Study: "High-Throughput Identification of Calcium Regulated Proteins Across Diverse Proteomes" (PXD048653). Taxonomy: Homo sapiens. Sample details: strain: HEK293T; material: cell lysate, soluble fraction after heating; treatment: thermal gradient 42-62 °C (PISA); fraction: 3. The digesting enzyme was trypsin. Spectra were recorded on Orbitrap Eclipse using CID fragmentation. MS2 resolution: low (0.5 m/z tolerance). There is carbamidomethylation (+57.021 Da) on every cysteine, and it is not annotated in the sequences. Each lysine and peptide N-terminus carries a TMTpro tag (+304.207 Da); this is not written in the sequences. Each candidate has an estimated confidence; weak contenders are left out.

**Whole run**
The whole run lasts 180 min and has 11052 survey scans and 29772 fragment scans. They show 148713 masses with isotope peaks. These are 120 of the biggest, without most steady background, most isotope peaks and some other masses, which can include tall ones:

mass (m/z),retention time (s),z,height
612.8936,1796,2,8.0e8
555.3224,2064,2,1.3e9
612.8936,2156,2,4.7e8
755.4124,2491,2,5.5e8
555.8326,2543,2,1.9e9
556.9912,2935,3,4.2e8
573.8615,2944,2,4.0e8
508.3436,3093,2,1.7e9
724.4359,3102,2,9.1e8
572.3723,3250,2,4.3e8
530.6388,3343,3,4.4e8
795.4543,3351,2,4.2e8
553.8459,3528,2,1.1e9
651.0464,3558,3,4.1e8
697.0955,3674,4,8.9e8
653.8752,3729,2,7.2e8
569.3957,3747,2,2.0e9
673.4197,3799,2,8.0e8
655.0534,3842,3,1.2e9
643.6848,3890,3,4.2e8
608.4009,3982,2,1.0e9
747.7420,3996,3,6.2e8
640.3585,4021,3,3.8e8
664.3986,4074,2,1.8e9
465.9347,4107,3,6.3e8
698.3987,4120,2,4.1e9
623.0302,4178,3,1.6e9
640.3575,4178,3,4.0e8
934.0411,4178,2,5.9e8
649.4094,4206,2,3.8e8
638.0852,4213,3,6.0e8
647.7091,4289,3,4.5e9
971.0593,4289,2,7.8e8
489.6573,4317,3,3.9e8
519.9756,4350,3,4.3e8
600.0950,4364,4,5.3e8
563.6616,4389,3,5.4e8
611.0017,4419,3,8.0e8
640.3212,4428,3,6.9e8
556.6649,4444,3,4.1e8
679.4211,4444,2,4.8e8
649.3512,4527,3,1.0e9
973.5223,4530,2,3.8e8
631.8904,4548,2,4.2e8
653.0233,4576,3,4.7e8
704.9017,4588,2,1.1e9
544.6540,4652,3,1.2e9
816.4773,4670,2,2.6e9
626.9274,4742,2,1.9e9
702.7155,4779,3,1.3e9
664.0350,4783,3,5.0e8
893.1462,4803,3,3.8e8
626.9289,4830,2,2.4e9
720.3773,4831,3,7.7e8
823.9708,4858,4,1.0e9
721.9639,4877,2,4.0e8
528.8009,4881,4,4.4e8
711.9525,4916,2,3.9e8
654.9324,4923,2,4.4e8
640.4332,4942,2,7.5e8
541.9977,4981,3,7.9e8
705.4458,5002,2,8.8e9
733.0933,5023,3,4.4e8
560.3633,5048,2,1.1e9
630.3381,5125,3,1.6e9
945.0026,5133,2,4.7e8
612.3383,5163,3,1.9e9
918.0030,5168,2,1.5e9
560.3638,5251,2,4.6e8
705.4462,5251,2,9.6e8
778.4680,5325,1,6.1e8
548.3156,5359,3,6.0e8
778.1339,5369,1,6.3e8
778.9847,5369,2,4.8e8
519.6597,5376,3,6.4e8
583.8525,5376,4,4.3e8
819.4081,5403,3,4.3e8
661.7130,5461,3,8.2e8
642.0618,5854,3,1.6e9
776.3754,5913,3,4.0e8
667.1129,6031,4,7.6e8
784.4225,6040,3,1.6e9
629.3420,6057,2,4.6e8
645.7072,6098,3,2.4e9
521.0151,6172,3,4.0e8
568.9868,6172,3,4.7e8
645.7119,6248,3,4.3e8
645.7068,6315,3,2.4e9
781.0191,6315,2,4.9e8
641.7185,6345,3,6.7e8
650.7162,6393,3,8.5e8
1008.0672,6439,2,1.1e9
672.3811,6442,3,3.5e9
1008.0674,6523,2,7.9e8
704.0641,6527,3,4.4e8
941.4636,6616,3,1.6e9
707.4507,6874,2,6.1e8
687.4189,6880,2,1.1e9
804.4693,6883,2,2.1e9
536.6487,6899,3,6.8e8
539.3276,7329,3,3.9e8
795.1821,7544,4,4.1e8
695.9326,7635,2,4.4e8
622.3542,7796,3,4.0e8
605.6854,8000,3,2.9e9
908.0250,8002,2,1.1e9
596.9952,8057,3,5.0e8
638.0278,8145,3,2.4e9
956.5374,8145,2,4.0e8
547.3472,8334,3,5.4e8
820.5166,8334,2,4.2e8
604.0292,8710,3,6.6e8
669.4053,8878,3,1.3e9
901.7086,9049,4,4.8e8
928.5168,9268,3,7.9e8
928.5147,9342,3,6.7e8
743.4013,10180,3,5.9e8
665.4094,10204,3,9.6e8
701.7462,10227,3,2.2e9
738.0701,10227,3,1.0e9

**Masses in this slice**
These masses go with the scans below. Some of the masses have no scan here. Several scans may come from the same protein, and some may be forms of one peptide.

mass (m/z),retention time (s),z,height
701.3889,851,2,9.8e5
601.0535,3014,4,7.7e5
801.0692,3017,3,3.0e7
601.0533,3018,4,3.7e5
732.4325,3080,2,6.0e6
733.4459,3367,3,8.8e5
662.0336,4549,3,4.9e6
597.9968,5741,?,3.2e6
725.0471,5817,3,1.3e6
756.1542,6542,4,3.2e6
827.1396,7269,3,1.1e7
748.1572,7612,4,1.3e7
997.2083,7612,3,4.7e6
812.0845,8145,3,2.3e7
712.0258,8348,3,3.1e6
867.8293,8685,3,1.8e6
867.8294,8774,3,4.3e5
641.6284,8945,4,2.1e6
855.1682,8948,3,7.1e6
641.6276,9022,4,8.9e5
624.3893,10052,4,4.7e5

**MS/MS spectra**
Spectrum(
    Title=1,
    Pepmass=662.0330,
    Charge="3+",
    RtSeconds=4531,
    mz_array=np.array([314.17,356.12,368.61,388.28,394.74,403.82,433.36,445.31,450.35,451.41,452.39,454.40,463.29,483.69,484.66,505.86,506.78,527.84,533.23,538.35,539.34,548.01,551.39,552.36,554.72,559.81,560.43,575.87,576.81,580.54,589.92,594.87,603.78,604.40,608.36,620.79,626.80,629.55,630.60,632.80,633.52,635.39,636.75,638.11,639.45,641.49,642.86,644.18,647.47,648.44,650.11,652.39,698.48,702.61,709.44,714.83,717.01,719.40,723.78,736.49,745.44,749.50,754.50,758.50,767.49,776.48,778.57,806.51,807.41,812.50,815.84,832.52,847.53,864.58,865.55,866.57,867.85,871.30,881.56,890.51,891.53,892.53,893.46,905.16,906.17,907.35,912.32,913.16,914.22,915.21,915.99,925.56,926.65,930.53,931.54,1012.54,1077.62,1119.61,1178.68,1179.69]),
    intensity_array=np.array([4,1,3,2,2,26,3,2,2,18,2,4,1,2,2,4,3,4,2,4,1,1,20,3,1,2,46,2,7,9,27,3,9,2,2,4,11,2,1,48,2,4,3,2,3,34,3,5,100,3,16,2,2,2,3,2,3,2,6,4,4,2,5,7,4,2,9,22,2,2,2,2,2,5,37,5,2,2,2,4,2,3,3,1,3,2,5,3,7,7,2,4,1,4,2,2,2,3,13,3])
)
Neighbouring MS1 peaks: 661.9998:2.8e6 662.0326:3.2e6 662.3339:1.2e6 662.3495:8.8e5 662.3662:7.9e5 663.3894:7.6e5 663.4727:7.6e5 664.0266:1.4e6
Assignment: FVGGLSPDTPEEK (99%)
Assignments:
451.41 y1
709.44 y3
806.51 y4
403.82 y4^2
1119.61 y7
560.43 y7^2
603.78 y8^2
551.39 b2
778.57 b5
865.55 b6
1178.68 b9
589.92 b9^2
890.51 y5-NH3
647.47 b4-H2O
580.54 y2 or a3
552.36 b2 isotope
648.44 b4-H2O isotope
807.41 y4 isotope
866.57 b6 isotope
891.53 y5-NH3 isotope
1179.69 b9 isotope

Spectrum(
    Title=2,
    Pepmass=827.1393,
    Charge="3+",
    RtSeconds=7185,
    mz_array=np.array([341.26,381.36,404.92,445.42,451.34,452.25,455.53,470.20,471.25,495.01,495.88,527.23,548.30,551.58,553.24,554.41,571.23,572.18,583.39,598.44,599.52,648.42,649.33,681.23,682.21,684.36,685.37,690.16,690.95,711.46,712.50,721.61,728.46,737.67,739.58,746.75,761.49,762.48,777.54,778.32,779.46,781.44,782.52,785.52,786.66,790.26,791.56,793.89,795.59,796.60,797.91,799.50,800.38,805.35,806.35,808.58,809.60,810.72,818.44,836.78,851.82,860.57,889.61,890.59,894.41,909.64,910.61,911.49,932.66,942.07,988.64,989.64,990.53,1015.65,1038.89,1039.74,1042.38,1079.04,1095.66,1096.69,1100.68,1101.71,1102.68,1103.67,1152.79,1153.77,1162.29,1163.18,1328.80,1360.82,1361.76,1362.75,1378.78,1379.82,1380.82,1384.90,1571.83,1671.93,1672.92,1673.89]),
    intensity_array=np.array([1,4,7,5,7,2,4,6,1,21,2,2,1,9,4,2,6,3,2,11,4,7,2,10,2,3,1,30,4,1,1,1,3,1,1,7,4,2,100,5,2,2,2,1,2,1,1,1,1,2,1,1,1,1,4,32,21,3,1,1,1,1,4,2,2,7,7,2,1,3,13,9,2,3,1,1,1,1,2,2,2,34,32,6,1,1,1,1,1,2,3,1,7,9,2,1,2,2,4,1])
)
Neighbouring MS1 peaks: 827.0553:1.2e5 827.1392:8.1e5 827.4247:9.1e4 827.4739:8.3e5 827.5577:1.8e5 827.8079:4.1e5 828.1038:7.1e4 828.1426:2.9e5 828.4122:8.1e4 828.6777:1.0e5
Assignment: NTQIQVLPEGGETPIFK (99%)
Assignments:
451.34 y1
598.44 y2
808.58 y4
404.92 y4^2
909.64 y5
455.53 y5^2
1378.78 y10
690.16 y10^2
746.75 y11^2
648.42 b3
761.49 b4
889.61 b5
988.64 b6
495.01 b6^2
1101.71 b7
551.58 b7^2
1360.82 y10-H2O
1361.76 y10-NH3
681.23 y10-H2O^2 or y10-NH3^2
452.25 y1 isotope
599.52 y2 isotope
649.33 b3 isotope
762.48 b4 isotope
809.60 y4 isotope
890.59 b5 isotope
989.64 b6 isotope
1362.75 y10-NH3 isotope

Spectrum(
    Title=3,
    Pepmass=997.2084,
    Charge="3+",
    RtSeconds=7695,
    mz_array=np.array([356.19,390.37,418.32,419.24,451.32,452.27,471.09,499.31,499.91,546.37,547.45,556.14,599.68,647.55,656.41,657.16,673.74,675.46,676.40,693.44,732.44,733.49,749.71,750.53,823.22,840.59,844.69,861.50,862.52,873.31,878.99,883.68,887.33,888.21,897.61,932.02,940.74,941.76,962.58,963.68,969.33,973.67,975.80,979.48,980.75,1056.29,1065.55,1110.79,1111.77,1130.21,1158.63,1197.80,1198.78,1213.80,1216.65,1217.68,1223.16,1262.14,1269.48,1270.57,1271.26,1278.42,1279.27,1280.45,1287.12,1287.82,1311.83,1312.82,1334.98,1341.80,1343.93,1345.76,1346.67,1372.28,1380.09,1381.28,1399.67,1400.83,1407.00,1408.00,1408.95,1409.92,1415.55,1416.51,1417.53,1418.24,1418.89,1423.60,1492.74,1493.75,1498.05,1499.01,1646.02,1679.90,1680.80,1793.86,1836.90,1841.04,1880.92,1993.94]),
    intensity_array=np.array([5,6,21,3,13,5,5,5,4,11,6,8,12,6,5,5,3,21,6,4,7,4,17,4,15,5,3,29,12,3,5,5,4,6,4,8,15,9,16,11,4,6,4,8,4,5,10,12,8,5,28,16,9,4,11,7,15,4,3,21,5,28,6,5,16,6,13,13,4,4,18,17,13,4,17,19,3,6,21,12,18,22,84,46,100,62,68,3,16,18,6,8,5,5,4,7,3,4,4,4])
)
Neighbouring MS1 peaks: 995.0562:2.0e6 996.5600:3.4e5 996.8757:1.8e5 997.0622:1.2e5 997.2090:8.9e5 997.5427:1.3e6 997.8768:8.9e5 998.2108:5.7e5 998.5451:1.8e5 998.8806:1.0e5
Assignment: IQEGEEPEEFWNSLGGKK (99%)
Assignments:
451.32 y1
883.68 y2
1110.79 y5
1197.80 y6
599.68 y6^2
1311.83 y7
656.41 y7^2
1498.05 y8
749.71 y8^2
823.22 y9^2
1065.55 y13^2
1287.12 y17^2
418.32 b1
546.37 b2
675.46 b3
732.44 b4
861.50 b5
1216.65 b8
1345.76 b9
1492.74 b10
1270.57 b17^2
980.75 y4-NH3
390.37 a1
962.58 a6
940.74 y3 or b13^2
419.24 b1 isotope
452.27 y1 isotope
676.40 b3 isotope
733.49 b4 isotope
862.52 b5 isotope
1111.77 y5 isotope
1198.78 y6 isotope
1217.68 b8 isotope
1312.82 y7 isotope
1346.67 b9 isotope
1493.75 b10 isotope

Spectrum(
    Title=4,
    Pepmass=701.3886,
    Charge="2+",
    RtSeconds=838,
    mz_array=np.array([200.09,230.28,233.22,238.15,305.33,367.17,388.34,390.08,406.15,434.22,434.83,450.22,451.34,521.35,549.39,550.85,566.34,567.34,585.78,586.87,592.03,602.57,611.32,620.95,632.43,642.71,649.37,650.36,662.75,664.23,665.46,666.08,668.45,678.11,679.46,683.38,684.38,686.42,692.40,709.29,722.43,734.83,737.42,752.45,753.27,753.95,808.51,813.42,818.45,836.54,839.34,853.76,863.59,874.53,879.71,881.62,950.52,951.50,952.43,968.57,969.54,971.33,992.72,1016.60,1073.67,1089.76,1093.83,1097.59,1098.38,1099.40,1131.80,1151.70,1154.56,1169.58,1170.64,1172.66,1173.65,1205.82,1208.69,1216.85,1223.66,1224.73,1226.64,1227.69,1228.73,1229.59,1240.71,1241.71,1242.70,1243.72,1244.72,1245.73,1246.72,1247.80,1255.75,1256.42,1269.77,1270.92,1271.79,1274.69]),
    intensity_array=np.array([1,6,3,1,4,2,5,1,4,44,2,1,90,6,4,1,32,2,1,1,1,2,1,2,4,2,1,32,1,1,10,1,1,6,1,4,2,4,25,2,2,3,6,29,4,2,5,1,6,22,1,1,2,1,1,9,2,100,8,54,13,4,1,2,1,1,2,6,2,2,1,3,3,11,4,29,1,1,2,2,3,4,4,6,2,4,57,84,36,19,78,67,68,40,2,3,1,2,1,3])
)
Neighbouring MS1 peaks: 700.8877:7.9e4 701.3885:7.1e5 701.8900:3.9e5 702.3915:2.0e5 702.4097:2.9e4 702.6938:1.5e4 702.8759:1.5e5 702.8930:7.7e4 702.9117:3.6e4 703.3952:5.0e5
Assignment: ESESVDK (99%)
Assignments:
451.34 y1
566.34 y2
665.46 y3
752.45 y4
881.62 y5
968.57 y6
434.22 b1
521.35 b2
650.36 b3
737.42 b4
836.54 b5
951.50 b6
549.39 y2-NH3
863.59 y5-H2O
950.52 y6-H2O
632.43 b3-H2O
818.45 b5-H2O
808.51 a5
692.40 parent-H2O^2
567.34 y2 isotope
753.27 y4 isotope
952.43 b6 isotope
969.54 y6 isotope

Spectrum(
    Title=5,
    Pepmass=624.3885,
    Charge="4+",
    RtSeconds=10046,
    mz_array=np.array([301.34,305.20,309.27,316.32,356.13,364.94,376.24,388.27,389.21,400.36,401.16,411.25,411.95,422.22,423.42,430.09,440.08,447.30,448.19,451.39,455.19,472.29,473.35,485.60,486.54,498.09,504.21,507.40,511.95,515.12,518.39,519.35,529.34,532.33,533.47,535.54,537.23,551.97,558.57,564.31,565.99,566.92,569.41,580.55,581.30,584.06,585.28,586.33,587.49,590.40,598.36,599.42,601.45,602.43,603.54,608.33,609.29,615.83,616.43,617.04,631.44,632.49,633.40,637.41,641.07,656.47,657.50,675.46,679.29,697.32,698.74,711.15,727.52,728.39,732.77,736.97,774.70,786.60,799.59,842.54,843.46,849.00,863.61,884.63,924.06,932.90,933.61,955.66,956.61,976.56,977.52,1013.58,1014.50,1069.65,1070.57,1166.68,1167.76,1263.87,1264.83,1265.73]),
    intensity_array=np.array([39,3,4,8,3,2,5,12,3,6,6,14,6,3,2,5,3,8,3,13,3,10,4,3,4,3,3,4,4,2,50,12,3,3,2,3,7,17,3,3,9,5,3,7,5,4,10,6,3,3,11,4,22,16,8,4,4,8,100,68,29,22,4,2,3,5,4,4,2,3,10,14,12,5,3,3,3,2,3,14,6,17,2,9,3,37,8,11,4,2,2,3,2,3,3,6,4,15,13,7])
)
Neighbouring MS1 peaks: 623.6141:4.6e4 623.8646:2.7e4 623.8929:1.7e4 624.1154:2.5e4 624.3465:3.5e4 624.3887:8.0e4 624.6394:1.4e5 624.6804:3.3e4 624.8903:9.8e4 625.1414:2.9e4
Assignment: AAALPAKPPNLDAALALLR (99%)
Assignments:
472.29 y4
656.47 y6
727.52 y7
842.54 y8
955.66 y9
1069.65 y10
1166.68 y11
1263.87 y12
849.00 y13^2
932.90 y15^2
376.24 b1
447.30 b2
518.39 b3
631.44 b4
316.32 b4^2
799.59 b6
616.43 b7^2
473.35 y4 isotope
519.35 b3 isotope
843.46 y8 isotope
956.61 y9 isotope
1167.76 y11 isotope
1264.83 y12 isotope

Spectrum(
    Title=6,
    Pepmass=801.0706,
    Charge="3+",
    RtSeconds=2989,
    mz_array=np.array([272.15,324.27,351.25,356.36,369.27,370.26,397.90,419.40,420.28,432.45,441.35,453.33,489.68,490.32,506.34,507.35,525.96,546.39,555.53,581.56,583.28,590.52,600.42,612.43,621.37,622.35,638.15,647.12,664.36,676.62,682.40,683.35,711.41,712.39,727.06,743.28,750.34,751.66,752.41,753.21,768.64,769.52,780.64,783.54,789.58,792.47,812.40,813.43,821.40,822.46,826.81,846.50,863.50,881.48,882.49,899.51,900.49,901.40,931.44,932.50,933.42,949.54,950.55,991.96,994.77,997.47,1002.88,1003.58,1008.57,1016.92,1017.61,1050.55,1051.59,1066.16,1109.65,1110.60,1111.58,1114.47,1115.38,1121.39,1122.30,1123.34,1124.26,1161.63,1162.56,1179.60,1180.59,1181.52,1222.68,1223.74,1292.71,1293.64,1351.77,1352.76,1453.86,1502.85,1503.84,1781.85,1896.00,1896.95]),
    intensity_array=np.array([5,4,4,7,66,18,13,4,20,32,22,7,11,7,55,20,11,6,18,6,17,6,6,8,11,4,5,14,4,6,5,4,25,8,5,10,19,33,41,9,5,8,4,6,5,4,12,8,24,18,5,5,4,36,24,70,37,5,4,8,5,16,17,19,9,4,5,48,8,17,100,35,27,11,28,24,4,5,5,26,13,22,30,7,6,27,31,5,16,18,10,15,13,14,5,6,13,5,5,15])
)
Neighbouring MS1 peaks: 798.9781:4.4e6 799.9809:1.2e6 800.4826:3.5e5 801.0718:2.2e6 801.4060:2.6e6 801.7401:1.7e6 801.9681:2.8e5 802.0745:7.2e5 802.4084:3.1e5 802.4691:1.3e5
Assignment: DYQTSPLLETQAEDHPPR (99%)
Assignments:
272.15 y2
369.27 y3
506.34 y4
621.37 y5
750.34 y6
821.40 y7
949.54 y8
1050.55 y9
525.96 y9^2
1179.60 y10
590.52 y10^2
1292.71 y11
647.12 y11^2
1502.85 y13
751.66 y13^2
991.96 y17^2
420.28 b1
583.28 b2
711.41 b3
812.40 b4
899.51 b5
1109.65 b7
1222.68 b8
1351.77 b9
676.62 b9^2
727.06 b10^2
1896.00 b14
1016.92 b15^2
931.44 y8-H2O
932.50 y8-NH3
1161.63 y10-H2O
881.48 b5-H2O
370.26 y3 isotope
507.35 y4 isotope
622.35 y5 isotope
712.39 b3 isotope
813.43 b4 isotope
900.49 b5 isotope
933.42 y8-NH3 isotope
1051.59 y9 isotope
1110.60 b7 isotope

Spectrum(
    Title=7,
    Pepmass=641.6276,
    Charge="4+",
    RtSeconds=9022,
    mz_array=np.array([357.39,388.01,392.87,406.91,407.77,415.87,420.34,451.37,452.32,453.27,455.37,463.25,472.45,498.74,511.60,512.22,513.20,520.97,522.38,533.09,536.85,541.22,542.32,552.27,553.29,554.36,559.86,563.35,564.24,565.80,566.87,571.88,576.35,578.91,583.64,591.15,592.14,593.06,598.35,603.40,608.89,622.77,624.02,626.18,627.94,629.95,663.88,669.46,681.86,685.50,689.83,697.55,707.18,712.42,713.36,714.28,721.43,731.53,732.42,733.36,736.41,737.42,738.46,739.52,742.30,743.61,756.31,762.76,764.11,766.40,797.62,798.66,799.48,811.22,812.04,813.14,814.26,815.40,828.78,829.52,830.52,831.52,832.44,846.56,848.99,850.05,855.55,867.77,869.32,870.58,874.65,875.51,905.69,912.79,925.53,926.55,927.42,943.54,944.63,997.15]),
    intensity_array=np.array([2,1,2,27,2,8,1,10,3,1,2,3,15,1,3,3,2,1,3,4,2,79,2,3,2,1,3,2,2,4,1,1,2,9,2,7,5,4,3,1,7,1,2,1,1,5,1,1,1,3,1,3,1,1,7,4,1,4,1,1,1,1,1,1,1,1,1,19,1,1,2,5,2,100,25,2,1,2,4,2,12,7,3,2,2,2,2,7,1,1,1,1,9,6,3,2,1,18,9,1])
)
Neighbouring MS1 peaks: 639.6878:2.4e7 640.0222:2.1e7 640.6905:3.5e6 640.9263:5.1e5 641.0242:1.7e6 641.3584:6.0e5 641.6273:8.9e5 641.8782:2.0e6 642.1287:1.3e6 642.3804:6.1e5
Assignment: DLPTVLPPGFTIGAICKR (99%)
Assignments:
685.50 y9^2
762.76 y11^2
811.22 y12^2
541.22 y12^3
578.91 y13^3
533.09 b2
830.52 b5
415.87 b5^2
943.54 b6
472.45 b6^2
451.37 y9-H2O^3
925.53 b6-H2O
831.52 b5 isotope
926.55 b6-H2O isotope
944.63 b6 isotope

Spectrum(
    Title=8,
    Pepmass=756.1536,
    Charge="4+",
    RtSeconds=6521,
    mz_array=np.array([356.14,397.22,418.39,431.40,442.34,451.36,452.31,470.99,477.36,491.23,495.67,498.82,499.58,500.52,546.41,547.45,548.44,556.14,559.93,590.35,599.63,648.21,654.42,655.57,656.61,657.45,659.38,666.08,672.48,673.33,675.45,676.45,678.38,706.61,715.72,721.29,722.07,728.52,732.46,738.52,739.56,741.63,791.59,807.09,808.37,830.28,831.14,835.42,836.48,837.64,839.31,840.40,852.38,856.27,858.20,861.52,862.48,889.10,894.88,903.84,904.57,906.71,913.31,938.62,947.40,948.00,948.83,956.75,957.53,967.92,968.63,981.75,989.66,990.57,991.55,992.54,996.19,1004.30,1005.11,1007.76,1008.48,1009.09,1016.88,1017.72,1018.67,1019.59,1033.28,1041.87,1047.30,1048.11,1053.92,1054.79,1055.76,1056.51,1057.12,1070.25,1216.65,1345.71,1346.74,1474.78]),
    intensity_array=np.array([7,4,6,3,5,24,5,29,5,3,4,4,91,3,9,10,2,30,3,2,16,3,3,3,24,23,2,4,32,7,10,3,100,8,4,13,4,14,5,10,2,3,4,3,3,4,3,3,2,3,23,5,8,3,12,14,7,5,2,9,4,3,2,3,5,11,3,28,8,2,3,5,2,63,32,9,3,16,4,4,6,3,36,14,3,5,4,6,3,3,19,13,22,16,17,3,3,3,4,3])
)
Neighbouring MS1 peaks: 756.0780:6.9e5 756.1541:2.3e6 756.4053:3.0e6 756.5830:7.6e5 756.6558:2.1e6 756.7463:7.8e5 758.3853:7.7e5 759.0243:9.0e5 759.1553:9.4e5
Against scan 3, the neutral mass is about 31.98 Da heavier. Shared peaks include scan 3's b3, b4, b5, b8, b9, y1, y6^2 and y7^2. Shifted by that mass, divided by the ion's charge: scan 3's y9^2 to 839.31.
Assignment: IQEGEEPEEFW[+31.9898]NSLGGKK (85%); alternatively something unlisted (15%)
Assignments:
451.36 y1
470.99 y3^2
499.58 y4^2
556.14 y5^2
599.63 y6^2
656.61 y7^2
839.31 y9^2
903.84 y10^2
1016.88 y12^2
678.38 y12^3
721.29 y13^3
418.39 b1
546.41 b2
675.45 b3
732.46 b4
861.52 b5
990.57 b6
1216.65 b8
1345.71 b9
956.75 b13^2
1004.30 b14-H2O^2
452.31 y1 isotope
676.45 b3 isotope
862.48 b5 isotope
991.55 b6 isotope

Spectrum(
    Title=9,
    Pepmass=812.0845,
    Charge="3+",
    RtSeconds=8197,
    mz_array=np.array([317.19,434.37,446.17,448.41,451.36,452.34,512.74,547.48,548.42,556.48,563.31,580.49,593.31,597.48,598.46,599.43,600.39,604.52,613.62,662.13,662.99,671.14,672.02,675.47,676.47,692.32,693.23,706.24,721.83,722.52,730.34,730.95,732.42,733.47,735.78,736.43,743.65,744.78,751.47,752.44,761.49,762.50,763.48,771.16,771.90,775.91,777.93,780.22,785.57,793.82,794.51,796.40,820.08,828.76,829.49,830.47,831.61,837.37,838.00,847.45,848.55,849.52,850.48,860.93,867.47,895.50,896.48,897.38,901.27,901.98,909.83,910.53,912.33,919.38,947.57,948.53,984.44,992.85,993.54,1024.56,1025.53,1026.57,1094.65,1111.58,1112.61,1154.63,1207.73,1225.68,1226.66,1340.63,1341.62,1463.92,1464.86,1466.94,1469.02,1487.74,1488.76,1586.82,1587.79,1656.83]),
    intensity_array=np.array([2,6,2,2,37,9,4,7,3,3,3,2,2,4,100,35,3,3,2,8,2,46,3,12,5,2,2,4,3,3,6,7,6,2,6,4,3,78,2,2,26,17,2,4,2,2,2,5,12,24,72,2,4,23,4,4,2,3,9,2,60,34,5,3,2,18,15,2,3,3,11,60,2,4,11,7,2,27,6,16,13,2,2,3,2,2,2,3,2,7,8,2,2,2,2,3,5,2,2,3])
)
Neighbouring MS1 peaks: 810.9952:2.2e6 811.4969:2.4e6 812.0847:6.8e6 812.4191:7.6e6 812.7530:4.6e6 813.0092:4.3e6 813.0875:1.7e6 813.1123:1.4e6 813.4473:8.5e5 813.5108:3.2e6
Assignment: ELQGYESNDFVSYFK (99%)
Assignments:
451.36 y1
598.46 y2
761.49 y3
848.55 y4
947.57 y5
1094.65 y6
675.47 b3
732.42 b4
895.50 b5
1024.56 b6
1111.58 b7
556.48 b7^2
1225.68 b8
1340.63 b9
671.14 b9^2
1487.74 b10
744.78 b10^2
1586.82 b11
793.82 b11^2
992.85 b14^2
1656.83 b12-NH3
828.76 b12-H2O^2
909.83 b13-H2O^2
452.34 y1 isotope
599.43 y2 isotope
676.47 b3 isotope
733.47 b4 isotope
849.52 y4 isotope
948.53 y5 isotope
1025.53 b6 isotope
1112.61 b7 isotope
1226.66 b8 isotope
1587.79 b11 isotope

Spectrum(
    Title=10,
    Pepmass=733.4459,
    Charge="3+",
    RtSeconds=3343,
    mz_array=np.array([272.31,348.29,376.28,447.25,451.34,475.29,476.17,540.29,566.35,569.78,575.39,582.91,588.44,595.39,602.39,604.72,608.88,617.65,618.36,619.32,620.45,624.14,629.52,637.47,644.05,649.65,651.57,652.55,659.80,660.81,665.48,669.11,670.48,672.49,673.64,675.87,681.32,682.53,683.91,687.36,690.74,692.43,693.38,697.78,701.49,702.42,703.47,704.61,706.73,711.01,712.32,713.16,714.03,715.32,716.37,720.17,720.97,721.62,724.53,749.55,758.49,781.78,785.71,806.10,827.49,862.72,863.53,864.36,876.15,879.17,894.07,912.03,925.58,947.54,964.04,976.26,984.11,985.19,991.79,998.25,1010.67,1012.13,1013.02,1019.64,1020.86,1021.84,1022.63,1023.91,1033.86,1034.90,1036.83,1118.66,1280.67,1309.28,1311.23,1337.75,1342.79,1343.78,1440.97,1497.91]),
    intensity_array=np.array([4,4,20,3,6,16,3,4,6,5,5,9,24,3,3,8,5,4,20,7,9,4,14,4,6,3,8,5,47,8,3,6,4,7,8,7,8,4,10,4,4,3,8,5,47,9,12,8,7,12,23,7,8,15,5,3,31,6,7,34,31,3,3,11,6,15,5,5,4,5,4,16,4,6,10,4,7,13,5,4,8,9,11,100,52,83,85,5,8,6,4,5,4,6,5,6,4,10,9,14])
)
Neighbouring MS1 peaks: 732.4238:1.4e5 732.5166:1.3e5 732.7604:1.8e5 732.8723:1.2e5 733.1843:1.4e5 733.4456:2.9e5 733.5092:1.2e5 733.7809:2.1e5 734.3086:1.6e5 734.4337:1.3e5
Assignment: AVLLGPPGAGKGTQAPR (99%)
Assignments:
272.31 y2
629.52 y6
1118.66 y8
595.39 y9^2
1343.78 y11
672.49 y11^2
1440.97 y12
720.97 y12^2
1497.91 y13
749.55 y13^2
806.10 y14^2
862.72 y15^2
912.03 y16^2
376.28 b1
475.29 b2
588.44 b3
701.49 b4
758.49 b5
785.71 b11^2
964.04 b15^2
1013.02 b16^2
348.29 a1
447.25 a2
476.17 b2 isotope
702.42 b4 isotope

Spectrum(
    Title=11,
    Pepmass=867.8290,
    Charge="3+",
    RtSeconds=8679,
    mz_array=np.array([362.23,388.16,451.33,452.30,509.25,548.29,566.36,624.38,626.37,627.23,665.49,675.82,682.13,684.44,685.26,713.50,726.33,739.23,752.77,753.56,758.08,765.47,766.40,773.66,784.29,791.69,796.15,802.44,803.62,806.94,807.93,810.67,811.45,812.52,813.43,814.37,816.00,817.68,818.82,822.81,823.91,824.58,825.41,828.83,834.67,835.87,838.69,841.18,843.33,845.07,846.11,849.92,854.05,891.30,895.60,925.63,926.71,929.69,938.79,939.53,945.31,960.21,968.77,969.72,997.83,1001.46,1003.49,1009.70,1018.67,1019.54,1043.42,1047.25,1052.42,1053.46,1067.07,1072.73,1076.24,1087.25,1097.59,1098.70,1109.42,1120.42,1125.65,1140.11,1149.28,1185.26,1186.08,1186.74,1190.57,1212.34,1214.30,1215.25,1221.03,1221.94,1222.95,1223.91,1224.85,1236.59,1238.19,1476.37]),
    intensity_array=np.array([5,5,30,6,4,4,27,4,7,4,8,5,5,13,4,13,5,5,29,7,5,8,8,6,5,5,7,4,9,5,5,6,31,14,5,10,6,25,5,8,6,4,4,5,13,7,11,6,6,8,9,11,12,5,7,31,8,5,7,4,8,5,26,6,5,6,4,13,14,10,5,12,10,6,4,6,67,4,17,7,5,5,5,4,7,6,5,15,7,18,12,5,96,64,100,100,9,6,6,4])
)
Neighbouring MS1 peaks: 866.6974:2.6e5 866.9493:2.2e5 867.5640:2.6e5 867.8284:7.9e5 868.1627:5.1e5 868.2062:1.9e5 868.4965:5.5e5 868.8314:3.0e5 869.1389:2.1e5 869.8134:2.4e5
Assignment: GFGFVLFKESESVDK (99%)
Assignments:
451.33 y1
665.49 y3
1097.59 y7
765.47 y8^2
895.60 y10^2
1047.25 y13^2
362.23 b1
713.50 b4
1072.73 b7
817.68 b9^2
1076.24 b14^2
566.36 y2 or b3
925.63 b6 or b11^2
968.77 y6 or b12^2
1009.70 b13-H2O^2 or y12-H2O^2
1018.67 y12^2 or b13^2
452.30 y1 isotope
1098.70 y7 isotope

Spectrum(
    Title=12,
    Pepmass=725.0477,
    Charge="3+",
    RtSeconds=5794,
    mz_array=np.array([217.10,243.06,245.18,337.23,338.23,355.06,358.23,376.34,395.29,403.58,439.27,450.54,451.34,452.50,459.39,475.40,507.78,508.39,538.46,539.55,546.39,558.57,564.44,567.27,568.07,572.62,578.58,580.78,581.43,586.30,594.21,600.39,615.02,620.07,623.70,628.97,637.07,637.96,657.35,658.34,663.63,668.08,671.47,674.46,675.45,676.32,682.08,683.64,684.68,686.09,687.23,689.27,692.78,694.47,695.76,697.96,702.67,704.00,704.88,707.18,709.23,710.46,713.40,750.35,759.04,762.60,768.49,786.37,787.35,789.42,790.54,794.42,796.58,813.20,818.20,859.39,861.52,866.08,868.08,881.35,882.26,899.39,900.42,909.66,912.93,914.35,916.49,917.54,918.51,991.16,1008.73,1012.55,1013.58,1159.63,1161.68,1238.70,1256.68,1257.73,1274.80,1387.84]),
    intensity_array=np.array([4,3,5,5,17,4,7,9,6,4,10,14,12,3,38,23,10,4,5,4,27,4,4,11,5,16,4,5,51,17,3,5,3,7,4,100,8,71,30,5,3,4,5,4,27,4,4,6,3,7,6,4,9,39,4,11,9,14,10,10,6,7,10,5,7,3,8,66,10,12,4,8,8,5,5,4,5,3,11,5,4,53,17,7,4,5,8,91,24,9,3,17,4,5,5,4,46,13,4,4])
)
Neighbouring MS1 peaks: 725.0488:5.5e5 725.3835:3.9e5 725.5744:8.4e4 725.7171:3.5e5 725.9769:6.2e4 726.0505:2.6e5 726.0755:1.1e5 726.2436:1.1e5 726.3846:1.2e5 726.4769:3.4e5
Assignment: AVAENQPFLIEAM[+15.9949]TYR (99%)
Assignments:
338.23 y2
439.27 y3
586.30 y4
657.35 y5
786.37 y6
1012.55 y8
1159.63 y9
1256.68 y10
628.97 y10^2
692.78 y11^2
376.34 b1
475.40 b2
546.39 b3
675.45 b4
789.42 b5
917.54 b6
459.39 b6^2
507.78 b7^2
1161.68 b8
581.43 b8^2
1274.80 b9
637.96 b9^2
1387.84 b10
694.47 b10^2
759.04 b11^2
794.42 b12^2
868.08 b13^2
1238.70 y10-H2O
572.62 b8-H2O^2
991.16 b15-H2O^2
899.39 y7 or y15^2
658.34 y5 isotope
676.32 b4 isotope
787.35 y6 isotope
790.54 b5 isotope
1013.58 y8 isotope
1257.73 y10 isotope

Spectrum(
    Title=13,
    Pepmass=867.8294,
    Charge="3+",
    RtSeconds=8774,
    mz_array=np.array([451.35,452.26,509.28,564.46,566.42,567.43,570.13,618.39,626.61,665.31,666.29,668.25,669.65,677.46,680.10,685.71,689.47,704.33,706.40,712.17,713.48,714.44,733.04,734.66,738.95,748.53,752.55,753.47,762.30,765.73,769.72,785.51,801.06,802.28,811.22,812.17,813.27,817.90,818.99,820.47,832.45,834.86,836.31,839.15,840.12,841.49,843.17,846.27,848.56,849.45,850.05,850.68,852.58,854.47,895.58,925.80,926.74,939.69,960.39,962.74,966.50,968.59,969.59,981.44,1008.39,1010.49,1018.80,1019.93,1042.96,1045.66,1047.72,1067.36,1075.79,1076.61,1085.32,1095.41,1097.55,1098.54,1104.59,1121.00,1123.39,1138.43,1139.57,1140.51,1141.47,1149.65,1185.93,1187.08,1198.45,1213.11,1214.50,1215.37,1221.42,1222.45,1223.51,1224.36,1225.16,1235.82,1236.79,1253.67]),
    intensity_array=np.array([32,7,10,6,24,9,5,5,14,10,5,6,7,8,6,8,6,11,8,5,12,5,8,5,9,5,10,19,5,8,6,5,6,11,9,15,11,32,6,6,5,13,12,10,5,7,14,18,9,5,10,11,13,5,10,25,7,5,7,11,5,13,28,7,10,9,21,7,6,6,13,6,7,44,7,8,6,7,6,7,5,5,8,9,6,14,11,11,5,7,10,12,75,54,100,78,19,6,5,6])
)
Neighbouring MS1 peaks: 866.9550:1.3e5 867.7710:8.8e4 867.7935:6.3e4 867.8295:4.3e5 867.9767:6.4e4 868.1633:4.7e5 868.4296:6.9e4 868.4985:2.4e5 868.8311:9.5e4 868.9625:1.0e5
The same precursor as scan 11, but 2 min later. The peaks in common include that scan's b4, b9^2, y1, y7 and y10^2.
Assignment: GFGFVLFKESESVDK (99%)
Assignments:
451.35 y1
752.55 y4
968.59 y6
1097.55 y7
839.15 y9^2
895.58 y10^2
509.28 b2
713.48 b4
817.90 b9^2
925.80 b11^2
566.42 y2 or b3
1018.80 y12^2 or b13^2
452.26 y1 isotope
714.44 b4 isotope

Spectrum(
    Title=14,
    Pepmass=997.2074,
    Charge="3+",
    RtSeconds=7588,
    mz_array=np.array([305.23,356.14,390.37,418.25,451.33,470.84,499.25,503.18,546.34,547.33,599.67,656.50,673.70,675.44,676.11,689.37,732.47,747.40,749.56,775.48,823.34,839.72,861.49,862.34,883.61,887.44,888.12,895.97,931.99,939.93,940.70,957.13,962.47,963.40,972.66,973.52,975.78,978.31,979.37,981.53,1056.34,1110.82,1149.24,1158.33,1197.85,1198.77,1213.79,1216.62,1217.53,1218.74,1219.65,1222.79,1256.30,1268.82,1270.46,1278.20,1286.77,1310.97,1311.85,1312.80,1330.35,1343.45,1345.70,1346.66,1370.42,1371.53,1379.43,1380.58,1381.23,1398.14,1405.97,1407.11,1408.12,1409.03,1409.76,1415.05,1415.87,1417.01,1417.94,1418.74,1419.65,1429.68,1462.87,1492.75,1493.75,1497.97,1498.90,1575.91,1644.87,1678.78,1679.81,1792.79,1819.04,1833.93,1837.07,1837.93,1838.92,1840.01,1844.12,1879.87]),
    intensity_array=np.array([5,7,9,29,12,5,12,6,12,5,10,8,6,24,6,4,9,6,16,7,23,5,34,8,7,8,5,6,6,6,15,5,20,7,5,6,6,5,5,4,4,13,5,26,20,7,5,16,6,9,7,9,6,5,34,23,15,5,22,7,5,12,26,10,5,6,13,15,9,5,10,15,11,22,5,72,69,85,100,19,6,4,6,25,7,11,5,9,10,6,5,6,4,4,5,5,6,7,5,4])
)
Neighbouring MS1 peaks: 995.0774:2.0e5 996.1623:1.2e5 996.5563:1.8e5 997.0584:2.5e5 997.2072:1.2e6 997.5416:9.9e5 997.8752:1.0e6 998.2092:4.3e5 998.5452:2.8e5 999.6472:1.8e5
The same precursor as scan 3, but 2 min earlier. Shared peaks include scan 3's y6, y6^2, y7, y7^2, y8, y8^2, y9^2 and y17^2.
Assignment: IQEGEEPEEFWNSLGGKK (99%)
Assignments:
451.33 y1
883.61 y2
940.70 y3
470.84 y3^2
1110.82 y5
1197.85 y6
599.67 y6^2
1311.85 y7
656.50 y7^2
1497.97 y8
749.56 y8^2
1644.87 y9
823.34 y9^2
1158.33 y15^2
1222.79 y16^2
1286.77 y17^2
418.25 b1
546.34 b2
675.44 b3
732.47 b4
861.49 b5
1216.62 b8
1345.70 b9
1492.75 b10
1678.78 b11
1792.79 b12
1879.87 b13
1270.46 b17^2
973.52 b6-NH3
390.37 a1
962.47 a6
547.33 b2 isotope
862.34 b5 isotope
1198.77 y6 isotope
1217.53 b8 isotope
1312.80 y7 isotope
1346.66 b9 isotope
1493.75 b10 isotope
1498.90 y8 isotope
1679.81 b11 isotope

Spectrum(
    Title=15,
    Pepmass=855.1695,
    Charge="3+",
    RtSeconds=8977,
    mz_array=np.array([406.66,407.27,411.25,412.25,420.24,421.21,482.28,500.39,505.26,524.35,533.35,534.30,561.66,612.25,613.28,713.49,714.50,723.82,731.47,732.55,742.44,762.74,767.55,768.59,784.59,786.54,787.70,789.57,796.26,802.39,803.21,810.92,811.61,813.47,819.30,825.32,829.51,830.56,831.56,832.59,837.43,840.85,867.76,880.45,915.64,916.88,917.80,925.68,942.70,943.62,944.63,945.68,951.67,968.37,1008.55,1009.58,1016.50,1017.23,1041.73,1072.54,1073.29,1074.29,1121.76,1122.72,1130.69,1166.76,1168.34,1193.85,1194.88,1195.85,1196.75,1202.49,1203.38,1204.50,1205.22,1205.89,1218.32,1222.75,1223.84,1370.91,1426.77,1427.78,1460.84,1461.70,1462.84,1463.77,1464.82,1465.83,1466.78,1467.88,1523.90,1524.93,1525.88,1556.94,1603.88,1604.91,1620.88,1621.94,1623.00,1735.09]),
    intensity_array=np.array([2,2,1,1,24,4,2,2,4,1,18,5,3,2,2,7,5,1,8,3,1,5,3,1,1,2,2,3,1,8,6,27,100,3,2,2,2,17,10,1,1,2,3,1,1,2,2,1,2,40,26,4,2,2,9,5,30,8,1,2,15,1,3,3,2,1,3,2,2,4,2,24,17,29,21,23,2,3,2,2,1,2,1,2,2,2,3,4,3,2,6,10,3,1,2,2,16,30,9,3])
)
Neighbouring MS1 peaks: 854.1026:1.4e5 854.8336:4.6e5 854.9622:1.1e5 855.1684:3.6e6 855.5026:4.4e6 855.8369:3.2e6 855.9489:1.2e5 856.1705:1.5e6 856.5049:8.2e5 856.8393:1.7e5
The same neutral mass as scan 7, at another charge. Shared peaks include scan 7's b2, b5, b6, y11^2 and y12^2.
Assignment: DLPTVLPPGFTIGAICKR (99%)
Assignments:
767.55 y3
1008.55 y6
1121.76 y7
1222.75 y8
1523.90 y11
762.74 y11^2
1620.88 y12
810.92 y12^2
867.76 y13^2
1016.50 y16^2
420.24 b1
533.35 b2
731.47 b4
830.56 b5
943.62 b6
421.21 b1 isotope
534.30 b2 isotope
732.55 b4 isotope
768.59 y3 isotope
831.56 b5 isotope
944.63 b6 isotope
1009.58 y6 isotope
1223.84 y8 isotope

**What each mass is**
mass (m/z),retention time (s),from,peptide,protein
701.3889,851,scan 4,ESESVDK,HNRNPD
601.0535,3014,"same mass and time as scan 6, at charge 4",DYQTSPLLETQAEDHPPR,SCIN
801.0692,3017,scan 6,DYQTSPLLETQAEDHPPR,SCIN
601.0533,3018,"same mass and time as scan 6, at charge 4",DYQTSPLLETQAEDHPPR,SCIN
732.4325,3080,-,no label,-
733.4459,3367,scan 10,AVLLGPPGAGKGTQAPR,AK2
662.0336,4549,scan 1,FVGGLSPDTPEEK,HNRNPD
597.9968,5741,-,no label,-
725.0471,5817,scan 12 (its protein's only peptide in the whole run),AVAENQPFLIEAM[+15.9949]TYR,BCKDHA (rests on one peptide)
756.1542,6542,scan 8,IQEGEEPEEFW[+31.9898]NSLGGKK,SCIN
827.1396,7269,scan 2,NTQIQVLPEGGETPIFK,SCIN
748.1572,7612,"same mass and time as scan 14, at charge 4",IQEGEEPEEFWNSLGGKK,SCIN
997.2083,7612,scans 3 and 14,IQEGEEPEEFWNSLGGKK,SCIN
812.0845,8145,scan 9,ELQGYESNDFVSYFK,SCIN
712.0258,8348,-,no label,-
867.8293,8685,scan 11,GFGFVLFKESESVDK,HNRNPD
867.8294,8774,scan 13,GFGFVLFKESESVDK,HNRNPD
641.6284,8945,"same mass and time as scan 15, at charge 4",DLPTVLPPGFTIGAICKR,HMBS
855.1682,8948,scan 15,DLPTVLPPGFTIGAICKR,HMBS
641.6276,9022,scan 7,DLPTVLPPGFTIGAICKR,HMBS
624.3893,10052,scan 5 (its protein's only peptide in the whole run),AAALPAKPPNLDAALALLR,FAM89A (rests on one peptide)

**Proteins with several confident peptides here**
- Scans 1, 4, 11 and 13: 3 peptides of Heterogeneous nuclear ribonucleoprotein D0 (HNRNPD, Q14103). These scans cover residues 139-153 and 185-197 of its 355 residues.
- Scans 2, 3, 6, 8, 9 and 14: 4 peptides of Scinderin (SCIN, Q9Y6U3). These scans cover residues 98-112, 325-341 and 580-615 of its 715 residues.